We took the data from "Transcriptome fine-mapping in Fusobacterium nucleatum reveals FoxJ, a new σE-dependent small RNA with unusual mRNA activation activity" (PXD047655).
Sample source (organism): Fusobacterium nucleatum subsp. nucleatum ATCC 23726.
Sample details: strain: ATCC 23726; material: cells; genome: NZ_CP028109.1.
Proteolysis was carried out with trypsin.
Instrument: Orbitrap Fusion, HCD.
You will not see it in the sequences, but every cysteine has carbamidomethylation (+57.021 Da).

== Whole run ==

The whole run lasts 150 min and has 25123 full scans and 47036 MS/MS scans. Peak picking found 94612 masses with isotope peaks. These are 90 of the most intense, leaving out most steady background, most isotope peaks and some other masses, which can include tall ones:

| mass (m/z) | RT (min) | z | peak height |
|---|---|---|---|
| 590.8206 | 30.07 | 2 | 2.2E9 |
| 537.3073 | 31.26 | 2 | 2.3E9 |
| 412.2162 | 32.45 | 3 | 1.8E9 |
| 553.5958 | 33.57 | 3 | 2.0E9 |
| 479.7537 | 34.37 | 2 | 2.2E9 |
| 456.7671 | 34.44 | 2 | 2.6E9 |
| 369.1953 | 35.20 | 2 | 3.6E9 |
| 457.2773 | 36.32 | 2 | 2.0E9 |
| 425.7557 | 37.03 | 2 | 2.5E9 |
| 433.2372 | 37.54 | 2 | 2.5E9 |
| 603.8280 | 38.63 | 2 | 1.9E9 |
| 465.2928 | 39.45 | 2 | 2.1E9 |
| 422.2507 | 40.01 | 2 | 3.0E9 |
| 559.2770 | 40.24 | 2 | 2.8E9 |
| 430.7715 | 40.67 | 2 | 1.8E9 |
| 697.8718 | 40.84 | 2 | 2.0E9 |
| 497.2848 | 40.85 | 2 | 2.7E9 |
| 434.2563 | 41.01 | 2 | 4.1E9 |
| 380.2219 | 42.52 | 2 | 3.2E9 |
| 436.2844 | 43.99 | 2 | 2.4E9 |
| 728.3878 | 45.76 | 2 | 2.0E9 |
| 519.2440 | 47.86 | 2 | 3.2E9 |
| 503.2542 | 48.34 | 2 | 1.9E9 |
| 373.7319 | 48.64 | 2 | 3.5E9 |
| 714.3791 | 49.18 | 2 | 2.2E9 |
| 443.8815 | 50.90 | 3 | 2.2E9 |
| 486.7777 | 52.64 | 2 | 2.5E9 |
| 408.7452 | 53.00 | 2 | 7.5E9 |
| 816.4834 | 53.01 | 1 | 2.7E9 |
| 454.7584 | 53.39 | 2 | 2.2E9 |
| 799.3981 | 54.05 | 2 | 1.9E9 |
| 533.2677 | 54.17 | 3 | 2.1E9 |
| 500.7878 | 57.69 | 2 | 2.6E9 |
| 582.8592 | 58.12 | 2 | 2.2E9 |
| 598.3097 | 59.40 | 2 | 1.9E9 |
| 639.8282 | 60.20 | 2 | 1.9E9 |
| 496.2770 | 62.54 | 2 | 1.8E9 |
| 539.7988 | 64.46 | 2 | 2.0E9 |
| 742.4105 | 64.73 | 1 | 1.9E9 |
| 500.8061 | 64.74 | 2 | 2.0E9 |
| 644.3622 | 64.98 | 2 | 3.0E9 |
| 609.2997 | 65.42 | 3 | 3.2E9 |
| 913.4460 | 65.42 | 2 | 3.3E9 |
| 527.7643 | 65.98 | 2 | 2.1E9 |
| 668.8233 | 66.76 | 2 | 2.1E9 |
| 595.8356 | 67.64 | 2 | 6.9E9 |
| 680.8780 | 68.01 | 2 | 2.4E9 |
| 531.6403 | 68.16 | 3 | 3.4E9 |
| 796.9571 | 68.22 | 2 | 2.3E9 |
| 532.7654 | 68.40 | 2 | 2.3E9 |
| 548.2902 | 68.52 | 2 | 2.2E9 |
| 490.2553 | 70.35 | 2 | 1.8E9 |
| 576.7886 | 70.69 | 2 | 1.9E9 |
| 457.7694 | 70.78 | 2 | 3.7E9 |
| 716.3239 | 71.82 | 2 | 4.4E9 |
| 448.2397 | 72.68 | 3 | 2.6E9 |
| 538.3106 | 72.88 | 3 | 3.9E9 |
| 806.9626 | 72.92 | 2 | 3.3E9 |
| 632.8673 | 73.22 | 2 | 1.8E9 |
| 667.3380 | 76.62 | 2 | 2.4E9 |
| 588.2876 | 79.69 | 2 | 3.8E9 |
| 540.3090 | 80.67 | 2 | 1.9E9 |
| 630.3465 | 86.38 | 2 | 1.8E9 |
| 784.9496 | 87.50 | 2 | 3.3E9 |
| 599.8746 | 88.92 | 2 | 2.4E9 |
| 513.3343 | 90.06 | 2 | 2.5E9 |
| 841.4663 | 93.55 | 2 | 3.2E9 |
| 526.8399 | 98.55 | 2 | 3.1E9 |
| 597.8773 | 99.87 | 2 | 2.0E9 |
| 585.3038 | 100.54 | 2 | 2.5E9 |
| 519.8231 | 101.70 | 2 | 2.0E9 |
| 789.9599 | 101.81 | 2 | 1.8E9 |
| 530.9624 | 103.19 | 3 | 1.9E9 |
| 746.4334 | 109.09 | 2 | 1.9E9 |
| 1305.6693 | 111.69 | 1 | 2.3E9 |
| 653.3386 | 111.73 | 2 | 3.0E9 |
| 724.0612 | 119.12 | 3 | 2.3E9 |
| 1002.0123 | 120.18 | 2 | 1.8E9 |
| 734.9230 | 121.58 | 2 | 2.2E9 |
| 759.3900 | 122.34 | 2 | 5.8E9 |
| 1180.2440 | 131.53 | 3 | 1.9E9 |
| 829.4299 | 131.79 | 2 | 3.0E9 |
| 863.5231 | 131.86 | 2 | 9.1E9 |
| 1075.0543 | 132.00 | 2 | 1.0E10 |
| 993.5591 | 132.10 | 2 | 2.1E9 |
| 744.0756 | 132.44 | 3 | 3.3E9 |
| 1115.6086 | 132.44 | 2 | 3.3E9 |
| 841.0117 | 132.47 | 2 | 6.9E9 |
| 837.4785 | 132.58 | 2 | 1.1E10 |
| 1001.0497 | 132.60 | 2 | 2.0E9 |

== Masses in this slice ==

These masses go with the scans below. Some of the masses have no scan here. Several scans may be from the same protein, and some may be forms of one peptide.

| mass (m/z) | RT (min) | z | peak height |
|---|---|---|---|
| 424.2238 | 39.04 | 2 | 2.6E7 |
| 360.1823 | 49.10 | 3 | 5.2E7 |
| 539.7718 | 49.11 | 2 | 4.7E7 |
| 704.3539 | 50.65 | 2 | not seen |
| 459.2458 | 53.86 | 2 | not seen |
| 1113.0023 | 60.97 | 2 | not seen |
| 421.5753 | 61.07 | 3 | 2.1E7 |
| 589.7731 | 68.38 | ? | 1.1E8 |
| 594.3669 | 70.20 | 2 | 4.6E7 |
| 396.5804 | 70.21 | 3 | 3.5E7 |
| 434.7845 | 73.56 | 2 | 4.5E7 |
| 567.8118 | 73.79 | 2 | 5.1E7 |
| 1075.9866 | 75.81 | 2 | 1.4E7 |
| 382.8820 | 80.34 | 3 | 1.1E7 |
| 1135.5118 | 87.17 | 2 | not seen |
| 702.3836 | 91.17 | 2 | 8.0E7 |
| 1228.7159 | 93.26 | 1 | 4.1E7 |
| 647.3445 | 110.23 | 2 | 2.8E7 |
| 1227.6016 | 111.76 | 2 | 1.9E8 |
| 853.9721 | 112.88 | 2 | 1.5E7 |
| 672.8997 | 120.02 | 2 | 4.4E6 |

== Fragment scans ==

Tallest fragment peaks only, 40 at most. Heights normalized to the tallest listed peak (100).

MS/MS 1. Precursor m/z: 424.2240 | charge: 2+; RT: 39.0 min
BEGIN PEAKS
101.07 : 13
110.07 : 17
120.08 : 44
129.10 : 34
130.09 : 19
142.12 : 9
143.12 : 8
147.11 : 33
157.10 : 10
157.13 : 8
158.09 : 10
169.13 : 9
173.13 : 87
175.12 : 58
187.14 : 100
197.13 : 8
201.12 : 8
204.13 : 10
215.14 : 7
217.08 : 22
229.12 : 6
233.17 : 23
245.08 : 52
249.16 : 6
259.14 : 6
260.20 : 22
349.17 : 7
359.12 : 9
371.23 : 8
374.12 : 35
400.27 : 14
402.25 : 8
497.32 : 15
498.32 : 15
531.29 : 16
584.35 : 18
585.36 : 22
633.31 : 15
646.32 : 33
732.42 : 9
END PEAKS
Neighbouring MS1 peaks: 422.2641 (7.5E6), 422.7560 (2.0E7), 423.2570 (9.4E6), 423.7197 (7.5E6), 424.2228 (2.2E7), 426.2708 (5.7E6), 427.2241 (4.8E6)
Fragment assignments: {"y1-H2O": 129.10, "y1-NH3": 130.09, "y1": 147.11, "a2": 187.14, "b2-H2O": 197.13, "b2": 215.14, "y2": 260.20, "internal EED": 374.12, "y5": 633.31}
Interpretation: TIEEDLK (0.50); or TIDEEIK (0.05); or something else (0.45)

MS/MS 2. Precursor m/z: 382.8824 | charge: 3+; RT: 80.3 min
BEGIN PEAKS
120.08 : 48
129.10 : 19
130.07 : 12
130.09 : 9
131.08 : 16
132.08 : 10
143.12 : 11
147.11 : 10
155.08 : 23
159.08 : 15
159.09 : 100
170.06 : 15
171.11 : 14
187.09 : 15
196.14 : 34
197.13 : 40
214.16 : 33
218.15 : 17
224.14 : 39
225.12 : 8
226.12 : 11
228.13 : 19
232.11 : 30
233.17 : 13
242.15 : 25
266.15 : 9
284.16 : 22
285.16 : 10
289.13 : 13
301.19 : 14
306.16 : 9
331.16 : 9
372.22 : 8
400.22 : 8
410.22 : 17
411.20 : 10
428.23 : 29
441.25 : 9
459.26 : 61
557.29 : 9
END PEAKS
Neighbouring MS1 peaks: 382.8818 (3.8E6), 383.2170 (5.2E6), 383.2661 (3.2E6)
Fragment assignments: {"immonium F": 120.08, "y1-H2O": 129.10, "y1-NH3": 130.09, "y1": 147.11, "y2": 218.15, "b4": 441.25}
Interpretation: TKNPLNFNAK (0.90)
From: SpoIID/LytB domain protein (HMPREF0397_1364, D5RDS9)

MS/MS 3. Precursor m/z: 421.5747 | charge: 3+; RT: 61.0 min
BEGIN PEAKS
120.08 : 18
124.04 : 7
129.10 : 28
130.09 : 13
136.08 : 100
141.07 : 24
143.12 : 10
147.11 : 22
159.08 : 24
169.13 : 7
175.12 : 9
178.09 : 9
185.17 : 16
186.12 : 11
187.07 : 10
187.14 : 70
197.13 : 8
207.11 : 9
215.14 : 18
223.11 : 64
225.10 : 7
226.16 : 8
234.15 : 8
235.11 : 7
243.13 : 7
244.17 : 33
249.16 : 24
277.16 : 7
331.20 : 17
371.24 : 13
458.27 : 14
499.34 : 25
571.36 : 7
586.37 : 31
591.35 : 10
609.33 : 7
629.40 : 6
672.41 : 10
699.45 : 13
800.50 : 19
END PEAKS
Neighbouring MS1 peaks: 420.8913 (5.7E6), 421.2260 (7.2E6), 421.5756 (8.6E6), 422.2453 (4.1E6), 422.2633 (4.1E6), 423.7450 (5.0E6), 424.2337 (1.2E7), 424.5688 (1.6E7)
Fragment assignments: {"y1-H2O": 129.10, "y1-NH3": 130.09, "immonium Y": 136.08, "y1": 147.11, "a2": 159.08, "b2": 187.07, "y4": 499.34, "y5": 586.37, "y6": 699.45, "y7": 800.50}
Interpretation: GEYLTLSPVRK (0.50); or GEYITLSPVRK (0.50)
From: SpoIID/LytB domain protein (HMPREF0397_1364, D5RDS9)

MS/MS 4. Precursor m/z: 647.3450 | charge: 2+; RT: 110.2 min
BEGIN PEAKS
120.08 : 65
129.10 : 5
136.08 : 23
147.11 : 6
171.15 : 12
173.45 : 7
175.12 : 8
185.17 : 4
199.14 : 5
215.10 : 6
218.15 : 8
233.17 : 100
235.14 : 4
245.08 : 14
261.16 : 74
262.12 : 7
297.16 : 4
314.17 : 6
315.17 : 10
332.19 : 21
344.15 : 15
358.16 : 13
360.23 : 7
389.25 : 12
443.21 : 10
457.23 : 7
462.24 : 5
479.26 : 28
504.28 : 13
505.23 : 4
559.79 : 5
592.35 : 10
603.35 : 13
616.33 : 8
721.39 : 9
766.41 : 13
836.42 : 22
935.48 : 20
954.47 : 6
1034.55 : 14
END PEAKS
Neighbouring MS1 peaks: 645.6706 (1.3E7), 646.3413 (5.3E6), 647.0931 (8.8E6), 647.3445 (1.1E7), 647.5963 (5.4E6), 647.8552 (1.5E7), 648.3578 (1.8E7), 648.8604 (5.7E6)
Fragment assignments: {"immonium F": 120.08, "y1": 175.12, "b3-H2O": 297.16, "b3": 315.17, "y3": 389.25, "b4": 462.24}
Interpretation: TNVFVESQTIR (0.35); or something else (0.65)
From: Hemolysin (HMPREF0397_1837, D5RF51), if the peptide is right
Looks chimeric with: FLVVDEIFNAK (2+), giving y1 147.11, y2 218.15, b2 261.16, y3 332.19, b3 360.23, y4 479.26, y5 592.35, y6 721.39, y7 836.42, y8 935.48, y9 1034.55

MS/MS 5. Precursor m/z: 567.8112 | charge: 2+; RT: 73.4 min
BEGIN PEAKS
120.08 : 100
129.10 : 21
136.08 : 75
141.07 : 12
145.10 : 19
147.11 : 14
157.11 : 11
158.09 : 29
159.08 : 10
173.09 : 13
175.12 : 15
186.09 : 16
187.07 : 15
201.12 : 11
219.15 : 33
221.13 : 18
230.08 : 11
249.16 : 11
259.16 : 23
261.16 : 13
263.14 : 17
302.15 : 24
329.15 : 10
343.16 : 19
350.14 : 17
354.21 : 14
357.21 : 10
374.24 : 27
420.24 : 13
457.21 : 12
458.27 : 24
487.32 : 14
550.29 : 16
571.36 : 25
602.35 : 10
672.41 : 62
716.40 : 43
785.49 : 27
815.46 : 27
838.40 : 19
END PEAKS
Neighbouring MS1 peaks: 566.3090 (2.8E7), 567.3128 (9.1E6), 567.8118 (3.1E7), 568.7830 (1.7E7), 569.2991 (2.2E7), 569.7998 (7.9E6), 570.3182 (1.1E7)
Fragment assignments: {"immonium Y": 136.08, "y1-H2O": 157.11, "y1-NH3": 158.09, "a2": 159.08, "y1": 175.12, "b2": 187.07, "b3": 350.14, "y3-NH3": 354.21, "y4": 458.27, "y5": 571.36, "y6": 672.41, "y7": 785.49}
Interpretation: GEYLTLSPVR (0.50); or GEYITLSPVR (0.50)
From: SpoIID/LytB domain protein (HMPREF0397_1364, D5RDS9)
Looks chimeric with: ATFVNDINLK (2+), giving y1 147.11, b2 173.09, y3 374.24, y4 487.32, y5 602.35, y6 716.40, y7 815.46

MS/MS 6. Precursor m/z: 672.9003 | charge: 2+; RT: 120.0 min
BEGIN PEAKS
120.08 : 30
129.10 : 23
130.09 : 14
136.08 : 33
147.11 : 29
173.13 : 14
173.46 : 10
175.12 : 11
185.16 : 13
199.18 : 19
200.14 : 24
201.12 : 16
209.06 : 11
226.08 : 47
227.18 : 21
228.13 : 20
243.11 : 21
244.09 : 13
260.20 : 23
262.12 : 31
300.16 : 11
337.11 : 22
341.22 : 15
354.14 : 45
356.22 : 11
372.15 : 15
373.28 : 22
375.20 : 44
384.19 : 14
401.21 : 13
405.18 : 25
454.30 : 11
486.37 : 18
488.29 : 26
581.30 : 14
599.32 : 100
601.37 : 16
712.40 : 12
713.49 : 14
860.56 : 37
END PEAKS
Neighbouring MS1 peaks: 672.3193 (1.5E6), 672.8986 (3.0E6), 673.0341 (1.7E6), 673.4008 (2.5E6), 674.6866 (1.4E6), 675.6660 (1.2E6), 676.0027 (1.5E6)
Fragment assignments: {"immonium F": 120.08, "y1-H2O": 129.10, "y1-NH3": 130.09, "y1": 147.11, "b2-H2O": 226.08, "b2": 244.09, "y2": 260.20, "internal NIL": 341.22, "b3-H2O": 354.14, "b3": 372.15, "y3": 373.28, "internal IFN": 375.20, "internal NILL": 454.30, "y4": 486.37, "internal IFNI": 488.29, "y6": 713.49, "y7": 860.56}
Interpretation: ENQIFNILLLK (0.99)
From: Helicase C-terminal domain protein (HMPREF0397_1790, D5RF05)

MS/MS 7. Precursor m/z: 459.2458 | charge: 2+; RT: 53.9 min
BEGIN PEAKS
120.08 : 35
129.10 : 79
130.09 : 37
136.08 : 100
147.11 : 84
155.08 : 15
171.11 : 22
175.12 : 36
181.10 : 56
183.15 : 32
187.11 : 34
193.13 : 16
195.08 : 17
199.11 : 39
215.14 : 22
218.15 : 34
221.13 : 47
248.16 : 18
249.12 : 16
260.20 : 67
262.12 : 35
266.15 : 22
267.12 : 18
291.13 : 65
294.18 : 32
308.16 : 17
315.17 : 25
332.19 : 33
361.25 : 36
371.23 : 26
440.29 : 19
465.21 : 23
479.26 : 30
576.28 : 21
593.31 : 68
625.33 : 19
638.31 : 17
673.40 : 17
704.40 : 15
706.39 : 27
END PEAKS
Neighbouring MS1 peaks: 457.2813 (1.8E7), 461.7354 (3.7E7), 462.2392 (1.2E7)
Fragment assignments: {"immonium F": 120.08, "y1-H2O": 129.10, "y1-NH3": 130.09, "y1": 147.11, "b2-NH3": 195.08, "y2": 218.15, "b3-NH3": 308.16, "y3-NH3": 315.17, "y3": 332.19, "y4": 479.26, "y5-NH3": 576.28, "y5": 593.31, "y6": 706.39}
Interpretation: NPLNFNAK (0.99)
From: SpoIID/LytB domain protein (HMPREF0397_1364, D5RDS9)

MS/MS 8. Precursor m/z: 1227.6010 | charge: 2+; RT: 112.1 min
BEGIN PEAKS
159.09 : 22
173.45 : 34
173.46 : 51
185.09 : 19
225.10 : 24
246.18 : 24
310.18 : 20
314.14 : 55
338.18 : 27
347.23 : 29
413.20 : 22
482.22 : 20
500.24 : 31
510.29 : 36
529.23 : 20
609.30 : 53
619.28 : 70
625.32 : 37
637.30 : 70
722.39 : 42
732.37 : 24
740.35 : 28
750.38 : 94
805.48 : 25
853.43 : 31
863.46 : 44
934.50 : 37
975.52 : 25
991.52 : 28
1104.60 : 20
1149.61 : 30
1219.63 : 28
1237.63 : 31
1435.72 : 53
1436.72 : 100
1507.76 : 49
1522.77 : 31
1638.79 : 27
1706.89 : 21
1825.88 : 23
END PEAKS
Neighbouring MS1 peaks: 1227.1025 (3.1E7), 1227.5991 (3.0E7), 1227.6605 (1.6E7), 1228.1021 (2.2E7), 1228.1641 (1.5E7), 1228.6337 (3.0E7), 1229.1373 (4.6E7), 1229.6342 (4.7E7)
Fragment assignments: nothing assigned
Interpretation: unknown

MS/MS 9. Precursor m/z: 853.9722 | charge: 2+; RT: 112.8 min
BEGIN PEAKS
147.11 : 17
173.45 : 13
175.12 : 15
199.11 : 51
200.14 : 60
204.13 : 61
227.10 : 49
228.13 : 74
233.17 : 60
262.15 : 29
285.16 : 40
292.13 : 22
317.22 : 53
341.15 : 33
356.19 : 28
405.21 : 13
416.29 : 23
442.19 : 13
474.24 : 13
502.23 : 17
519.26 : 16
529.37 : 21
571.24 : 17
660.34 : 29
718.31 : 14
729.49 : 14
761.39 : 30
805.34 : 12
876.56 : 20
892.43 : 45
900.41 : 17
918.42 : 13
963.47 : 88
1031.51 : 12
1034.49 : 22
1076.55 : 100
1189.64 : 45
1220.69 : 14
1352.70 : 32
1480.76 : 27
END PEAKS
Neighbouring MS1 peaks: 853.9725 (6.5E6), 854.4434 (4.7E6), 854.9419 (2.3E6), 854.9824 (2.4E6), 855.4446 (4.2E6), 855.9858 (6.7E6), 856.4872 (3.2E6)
Fragment assignments: {"y1": 147.11, "y2": 204.13, "a2": 233.17, "y3": 317.22, "internal PEN": 341.15, "y4": 416.29, "internal PENT": 442.19, "y5": 529.37, "internal PENTE": 571.24, "internal PENTEF": 718.31, "y7": 729.49, "y8": 876.56, "y11": 1220.69}
Interpretation: FIPENTEFSILVIGK (0.99)
From: Lipoprotein (HMPREF0397_0201, D5RAG6)
Looks chimeric with: NIGAYIIAMTGNINSR (2+), giving y1 175.12, b2 228.13, y2 262.15, b3 285.16, b4 356.19, b5 519.26, y6 660.34, y7 761.39, y8 892.43, y9 963.47, y10 1076.55, y11 1189.64, y12 1352.70, y14 1480.76

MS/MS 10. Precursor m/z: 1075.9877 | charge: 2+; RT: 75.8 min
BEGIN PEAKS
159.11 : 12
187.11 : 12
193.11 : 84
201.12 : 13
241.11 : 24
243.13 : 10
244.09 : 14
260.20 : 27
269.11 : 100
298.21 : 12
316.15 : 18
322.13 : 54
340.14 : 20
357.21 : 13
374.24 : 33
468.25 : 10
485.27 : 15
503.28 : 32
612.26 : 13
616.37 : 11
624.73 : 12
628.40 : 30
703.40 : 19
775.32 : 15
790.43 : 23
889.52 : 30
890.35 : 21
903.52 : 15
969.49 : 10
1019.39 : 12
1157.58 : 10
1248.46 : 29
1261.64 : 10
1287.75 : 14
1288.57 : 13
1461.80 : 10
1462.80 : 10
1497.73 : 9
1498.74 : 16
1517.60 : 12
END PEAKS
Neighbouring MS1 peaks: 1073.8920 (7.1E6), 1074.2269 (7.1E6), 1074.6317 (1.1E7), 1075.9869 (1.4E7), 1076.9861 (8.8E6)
Fragment assignments: {"internal LS": 201.12, "a2": 241.11, "internal IE": 243.13, "internal EN": 244.09, "y2": 260.20, "b2": 269.11, "internal DLS": 316.15, "b3-H2O": 322.13, "b3": 340.14, "y3-NH3": 357.21, "y3": 374.24, "y4-H2O": 485.27, "y4": 503.28, "b6": 612.26, "y5": 616.37, "b11^2+": 624.73, "y6": 703.40, "b7": 775.32, "y7": 790.43, "b8": 890.35, "y8": 903.52, "b9": 1019.39, "b11": 1248.46, "b14-H2O": 1517.60}
Interpretation: HMATGNYDENDLSSIENLK (0.99)
From: Lipoprotein (HMPREF0397_0201, D5RAG6)

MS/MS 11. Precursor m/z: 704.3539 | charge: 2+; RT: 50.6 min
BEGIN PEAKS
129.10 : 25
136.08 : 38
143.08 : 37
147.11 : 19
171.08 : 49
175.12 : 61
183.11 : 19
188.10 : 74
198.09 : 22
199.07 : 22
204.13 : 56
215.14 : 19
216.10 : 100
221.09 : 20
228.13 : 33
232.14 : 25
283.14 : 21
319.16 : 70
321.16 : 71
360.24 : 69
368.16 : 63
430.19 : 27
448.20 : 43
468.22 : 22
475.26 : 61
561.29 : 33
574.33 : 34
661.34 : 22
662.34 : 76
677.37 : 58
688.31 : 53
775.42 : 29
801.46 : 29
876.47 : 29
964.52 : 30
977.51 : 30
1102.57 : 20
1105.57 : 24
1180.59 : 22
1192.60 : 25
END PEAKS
Fragment assignments: {"y1-H2O": 129.10, "y1": 147.11, "a2": 188.10, "b2-H2O": 198.09, "b2-NH3": 199.07, "y2": 204.13, "internal TI": 215.14, "b2": 216.10, "y3": 319.16, "y4-H2O": 430.19, "y4": 448.20, "y5": 561.29, "y6": 662.34, "y7": 775.42, "y8": 876.47, "y9": 977.51, "y11": 1105.57, "y12": 1192.60}
Interpretation: NTSGATTITLEN[Deamidated]GK (0.99)
From: SpoIID/LytB domain protein (HMPREF0397_1364, D5RDS9)

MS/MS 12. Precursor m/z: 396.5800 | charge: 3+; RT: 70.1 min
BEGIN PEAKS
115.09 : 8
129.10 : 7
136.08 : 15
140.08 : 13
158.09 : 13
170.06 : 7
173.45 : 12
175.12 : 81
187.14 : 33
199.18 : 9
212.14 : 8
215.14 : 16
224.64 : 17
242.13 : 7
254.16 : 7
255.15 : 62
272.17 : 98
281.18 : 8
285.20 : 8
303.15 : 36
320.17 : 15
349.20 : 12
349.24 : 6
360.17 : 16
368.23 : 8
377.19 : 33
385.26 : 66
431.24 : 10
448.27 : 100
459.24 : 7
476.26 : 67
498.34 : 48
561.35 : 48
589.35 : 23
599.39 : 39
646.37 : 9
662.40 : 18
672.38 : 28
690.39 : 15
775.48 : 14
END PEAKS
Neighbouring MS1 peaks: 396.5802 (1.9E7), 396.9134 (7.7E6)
Fragment assignments: {"immonium Y": 136.08, "y1-NH3": 158.09, "y1": 175.12, "internal IT-CO": 187.14, "internal IT": 215.14, "y2-H2O": 254.16, "y2-NH3": 255.15, "y2": 272.17, "b2-NH3": 303.15, "b2": 320.17, "a3": 349.20, "b3-NH3": 360.17, "y3-NH3": 368.23, "b3": 377.19, "y3": 385.26, "a4": 448.27, "b4-NH3": 459.24, "b4": 476.26, "y4": 498.34, "a5": 561.35, "b5": 589.35, "y5": 599.39, "a6": 662.40, "b6-H2O": 672.38, "b6": 690.39}
Interpretation: YRGVITIIPR (0.99)
From: SpoIID/LytB domain protein (HMPREF0397_1364, D5RDS9)

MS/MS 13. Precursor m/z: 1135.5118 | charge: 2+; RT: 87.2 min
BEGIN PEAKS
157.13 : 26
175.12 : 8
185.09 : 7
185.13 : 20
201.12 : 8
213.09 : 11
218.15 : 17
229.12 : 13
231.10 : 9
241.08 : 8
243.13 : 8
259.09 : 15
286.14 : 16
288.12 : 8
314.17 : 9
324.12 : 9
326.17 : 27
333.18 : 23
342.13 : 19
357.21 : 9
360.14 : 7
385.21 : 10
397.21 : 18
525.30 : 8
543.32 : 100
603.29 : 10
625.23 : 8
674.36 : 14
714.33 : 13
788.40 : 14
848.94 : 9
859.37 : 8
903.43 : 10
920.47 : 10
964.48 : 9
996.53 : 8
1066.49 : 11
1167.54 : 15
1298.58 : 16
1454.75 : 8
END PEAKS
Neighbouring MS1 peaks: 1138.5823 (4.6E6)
Fragment assignments: {"a2": 157.13, "b2": 185.13, "y2-NH3": 201.12, "internal ET-H2O": 213.09, "y2": 218.15, "internal ID": 229.12, "internal ET": 231.10, "internal EE-H2O": 241.08, "internal IE": 243.13, "internal EE": 259.09, "internal TEG": 288.12, "b3": 314.17, "internal PID": 326.17, "y3": 333.18, "internal EET-H2O": 342.13, "internal EET": 360.14, "internal PIDA": 397.21, "y5-H2O": 525.30, "y5": 543.32, "y6": 674.36, "y7": 788.40, "b8": 859.37, "y8": 903.43, "y9": 1066.49, "y10": 1167.54, "y11": 1298.58}
Interpretation: AIEETEGEIMTYDNMPIDAK (0.99)
From: SpoIID/LytB domain protein (HMPREF0397_1364, D5RDS9)

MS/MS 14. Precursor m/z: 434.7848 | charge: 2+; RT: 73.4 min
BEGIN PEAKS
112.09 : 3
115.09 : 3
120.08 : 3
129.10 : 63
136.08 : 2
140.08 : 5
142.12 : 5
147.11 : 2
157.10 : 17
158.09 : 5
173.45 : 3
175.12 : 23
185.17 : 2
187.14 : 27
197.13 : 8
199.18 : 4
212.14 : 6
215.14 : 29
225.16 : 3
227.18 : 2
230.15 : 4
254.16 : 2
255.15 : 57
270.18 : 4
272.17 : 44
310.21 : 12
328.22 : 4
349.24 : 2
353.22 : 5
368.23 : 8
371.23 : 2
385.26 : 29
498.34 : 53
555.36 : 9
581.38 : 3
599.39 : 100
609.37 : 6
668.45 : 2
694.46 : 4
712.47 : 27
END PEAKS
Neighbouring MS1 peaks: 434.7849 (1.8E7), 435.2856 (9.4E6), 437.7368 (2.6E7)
Compared with scan 12, the neutral mass is about 319.16 Da lighter. The peaks in common include that scan's y1, y2, y3, y4 and y5. Moved by the same mass: scan 12's b4 to 157.10 (b2 here), b5 to 270.18 (b3 here), b6 to 371.23 (b4 here).
Fragment assignments: {"immonium R-NH3": 112.09, "a2": 129.10, "b2": 157.10, "y1-NH3": 158.09, "y1": 175.12, "internal IT-CO": 187.14, "internal IT-H2O": 197.13, "internal II-CO": 199.18, "internal IT": 215.14, "internal II": 227.18, "y2-H2O": 254.16, "y2-NH3": 255.15, "b3": 270.18, "y2": 272.17, "internal ITI-H2O": 310.21, "internal ITI": 328.22, "b4-H2O": 353.22, "y3-NH3": 368.23, "b4": 371.23, "y3": 385.26, "y4": 498.34, "y5-H2O": 581.38, "y5": 599.39, "y6": 712.47}
Interpretation: GVITIIPR (0.99)
From: SpoIID/LytB domain protein (HMPREF0397_1364, D5RDS9)

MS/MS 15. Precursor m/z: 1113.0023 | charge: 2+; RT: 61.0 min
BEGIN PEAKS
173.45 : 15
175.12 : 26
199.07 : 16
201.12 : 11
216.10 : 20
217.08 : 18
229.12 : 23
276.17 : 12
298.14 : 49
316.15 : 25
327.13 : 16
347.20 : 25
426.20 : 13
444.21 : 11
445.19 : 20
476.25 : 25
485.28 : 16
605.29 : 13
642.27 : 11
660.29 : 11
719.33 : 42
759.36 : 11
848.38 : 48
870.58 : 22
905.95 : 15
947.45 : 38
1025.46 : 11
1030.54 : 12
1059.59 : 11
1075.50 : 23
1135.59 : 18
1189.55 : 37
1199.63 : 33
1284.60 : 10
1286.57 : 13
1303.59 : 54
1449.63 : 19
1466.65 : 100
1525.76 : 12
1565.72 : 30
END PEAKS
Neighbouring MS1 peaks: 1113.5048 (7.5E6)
Fragment assignments: {"y1": 175.12, "b2-H2O": 199.07, "internal TV": 201.12, "internal SQ": 216.10, "b2": 217.08, "internal VE": 229.12, "y2": 276.17, "b3-H2O": 298.14, "b3": 316.15, "y3": 347.20, "internal VESQ": 444.21, "b4": 445.19, "y4": 476.25, "y5": 605.29, "b6-H2O": 642.27, "b6": 660.29, "y6": 719.33, "b7": 759.36, "y7": 848.38, "y8": 947.45, "y9": 1075.50, "y10": 1189.55, "y11-NH3": 1286.57, "y11": 1303.59, "y12-NH3": 1449.63, "y12": 1466.65, "y13": 1565.72}
Interpretation: DTVESQVYNNQVENEEATR (0.99)
From: SpoIID/LytB domain protein (HMPREF0397_1364, D5RDS9)

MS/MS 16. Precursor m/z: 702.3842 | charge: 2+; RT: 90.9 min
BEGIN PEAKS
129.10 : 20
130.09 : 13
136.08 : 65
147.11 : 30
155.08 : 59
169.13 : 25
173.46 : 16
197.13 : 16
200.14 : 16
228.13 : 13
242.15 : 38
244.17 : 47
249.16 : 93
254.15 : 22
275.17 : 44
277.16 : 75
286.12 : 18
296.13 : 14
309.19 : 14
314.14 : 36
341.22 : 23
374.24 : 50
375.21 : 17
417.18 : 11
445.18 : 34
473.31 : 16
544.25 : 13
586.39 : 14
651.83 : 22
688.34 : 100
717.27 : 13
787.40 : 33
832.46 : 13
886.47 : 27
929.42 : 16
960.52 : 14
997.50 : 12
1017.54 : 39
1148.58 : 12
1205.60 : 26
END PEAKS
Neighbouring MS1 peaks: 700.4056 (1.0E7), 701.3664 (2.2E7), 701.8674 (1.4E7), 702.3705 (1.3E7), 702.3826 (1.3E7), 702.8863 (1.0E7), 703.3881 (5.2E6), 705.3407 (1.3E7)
Fragment assignments: {"y1-H2O": 129.10, "y1-NH3": 130.09, "immonium Y": 136.08, "y1": 147.11, "internal VP-CO": 169.13, "internal VP": 197.13, "internal QV-CO": 200.14, "internal QV": 228.13, "internal LQ": 242.15, "y2": 244.17, "a2": 249.16, "b2": 277.16, "internal PSE-H2O": 296.13, "internal PSE": 314.14, "internal LQV": 341.22, "y3": 375.21, "internal PSEM": 445.18, "y6": 688.34, "y7": 787.40, "y8": 886.47, "y9-NH3": 997.50}
Interpretation: YLLQVVPSEMPK (0.99)
From: SpoIID/LytB domain protein (HMPREF0397_1364, D5RDS9)

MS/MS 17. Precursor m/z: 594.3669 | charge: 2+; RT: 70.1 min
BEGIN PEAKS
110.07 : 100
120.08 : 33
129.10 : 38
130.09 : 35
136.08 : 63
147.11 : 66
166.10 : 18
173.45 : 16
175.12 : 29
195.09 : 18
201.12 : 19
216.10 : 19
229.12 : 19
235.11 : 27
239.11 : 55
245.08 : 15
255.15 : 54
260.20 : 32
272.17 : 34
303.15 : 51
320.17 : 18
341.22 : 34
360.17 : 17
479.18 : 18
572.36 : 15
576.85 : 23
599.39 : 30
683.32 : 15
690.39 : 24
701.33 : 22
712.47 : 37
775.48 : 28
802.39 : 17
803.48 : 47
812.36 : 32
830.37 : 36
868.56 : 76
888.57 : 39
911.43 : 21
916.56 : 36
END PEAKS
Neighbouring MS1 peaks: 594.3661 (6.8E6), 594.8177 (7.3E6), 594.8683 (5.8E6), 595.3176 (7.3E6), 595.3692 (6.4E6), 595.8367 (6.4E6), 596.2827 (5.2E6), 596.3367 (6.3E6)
Same neutral mass as scan 12, at another charge and at about the same time. The peaks in common include that scan's b2, b6, y1, y2 and y5.
Fragment assignments: {"immonium Y": 136.08, "y1": 175.12, "y2-NH3": 255.15, "y2": 272.17, "b2-NH3": 303.15, "b2": 320.17, "b3-NH3": 360.17, "y5": 599.39, "b6": 690.39, "y6": 712.47, "a7": 775.48, "b7": 803.48, "y8": 868.56, "a8": 888.57, "b8": 916.56}
Interpretation: YRGVITIIPR (0.99)
From: SpoIID/LytB domain protein (HMPREF0397_1364, D5RDS9)

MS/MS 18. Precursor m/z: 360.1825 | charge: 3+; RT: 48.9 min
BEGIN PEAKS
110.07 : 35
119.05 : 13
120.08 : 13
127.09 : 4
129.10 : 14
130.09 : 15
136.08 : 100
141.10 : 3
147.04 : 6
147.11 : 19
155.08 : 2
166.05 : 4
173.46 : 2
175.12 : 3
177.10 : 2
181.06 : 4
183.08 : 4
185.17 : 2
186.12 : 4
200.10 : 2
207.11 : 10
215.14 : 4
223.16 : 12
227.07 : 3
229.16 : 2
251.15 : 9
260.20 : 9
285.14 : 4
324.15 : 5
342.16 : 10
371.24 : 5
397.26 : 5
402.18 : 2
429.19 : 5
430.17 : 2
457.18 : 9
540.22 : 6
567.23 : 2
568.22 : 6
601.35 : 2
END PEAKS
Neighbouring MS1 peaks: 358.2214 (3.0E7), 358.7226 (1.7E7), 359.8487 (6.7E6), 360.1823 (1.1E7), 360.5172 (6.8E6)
Fragment assignments: {"immonium H": 110.07, "immonium F": 120.08, "y1-H2O": 129.10, "y1-NH3": 130.09, "immonium Y": 136.08, "y1": 147.11, "internal AQ": 200.10, "a2": 207.11, "internal HI-CO": 223.16, "internal HI": 251.15, "y2": 260.20, "internal FH": 285.14, "internal GFH": 342.16, "y3": 397.26, "internal DGFH": 457.18, "y5": 601.35}
Interpretation: YAQDGFHIK (0.99)
From: SpoIID/LytB domain protein (HMPREF0397_1364, D5RDS9)

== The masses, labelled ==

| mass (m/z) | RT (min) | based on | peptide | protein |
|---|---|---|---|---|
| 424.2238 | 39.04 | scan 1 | TIEEDLK (uncertain) | - |
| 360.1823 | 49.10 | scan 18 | YAQDGFHIK | SpoIID/LytB domain protein (D5RDS9) |
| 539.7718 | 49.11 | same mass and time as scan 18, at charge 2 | YAQDGFHIK | SpoIID/LytB domain protein (D5RDS9) |
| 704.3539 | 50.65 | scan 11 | NTSGATTITLEN[Deamidated]GK | SpoIID/LytB domain protein (D5RDS9) |
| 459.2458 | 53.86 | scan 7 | NPLNFNAK | SpoIID/LytB domain protein (D5RDS9) |
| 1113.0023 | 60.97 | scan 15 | DTVESQVYNNQVENEEATR | SpoIID/LytB domain protein (D5RDS9) |
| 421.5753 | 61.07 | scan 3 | GEYLTLSPVRK (I or L uncertain) | SpoIID/LytB domain protein (D5RDS9) |
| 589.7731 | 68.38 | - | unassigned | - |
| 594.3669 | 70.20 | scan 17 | YRGVITIIPR | SpoIID/LytB domain protein (D5RDS9) |
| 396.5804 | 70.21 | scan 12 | YRGVITIIPR | SpoIID/LytB domain protein (D5RDS9) |
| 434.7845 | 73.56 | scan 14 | GVITIIPR | SpoIID/LytB domain protein (D5RDS9) |
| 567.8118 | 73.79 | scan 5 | GEYLTLSPVR (I or L uncertain) | SpoIID/LytB domain protein (D5RDS9) |
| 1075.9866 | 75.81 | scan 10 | HMATGNYDENDLSSIENLK | Lipoprotein (D5RAG6) |
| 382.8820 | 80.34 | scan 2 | TKNPLNFNAK | SpoIID/LytB domain protein (D5RDS9) |
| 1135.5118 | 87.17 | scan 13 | AIEETEGEIMTYDNMPIDAK | SpoIID/LytB domain protein (D5RDS9) |
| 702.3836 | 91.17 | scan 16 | YLLQVVPSEMPK | SpoIID/LytB domain protein (D5RDS9) |
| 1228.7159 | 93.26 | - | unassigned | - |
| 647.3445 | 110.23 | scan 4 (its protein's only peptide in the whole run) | TNVFVESQTIR (only a guess) | Hemolysin (D5RF51), if the peptide is right (rests on one peptide) |
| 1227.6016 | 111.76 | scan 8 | unassigned | - |
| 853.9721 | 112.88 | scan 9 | FIPENTEFSILVIGK | Lipoprotein (D5RAG6) |
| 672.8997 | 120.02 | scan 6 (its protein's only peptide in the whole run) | ENQIFNILLLK | Helicase C-terminal domain protein (D5RF05) (rests on one peptide) |

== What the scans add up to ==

- Scans 2, 3, 5, 7, 11, 12, 13, 14, 15, 16, 17 and 18: 11 peptides of SpoIID/LytB domain protein (HMPREF0397_1364, D5RDS9). These scans cover residues 346-359, 363-383, 391-400, 415-426 and 453-500 of its 516 residues.
- Scans 9 and 10: 2 peptides of Lipoprotein (HMPREF0397_0201, D5RAG6). These scans cover residues 113-127 and 178-196 of its 206 residues.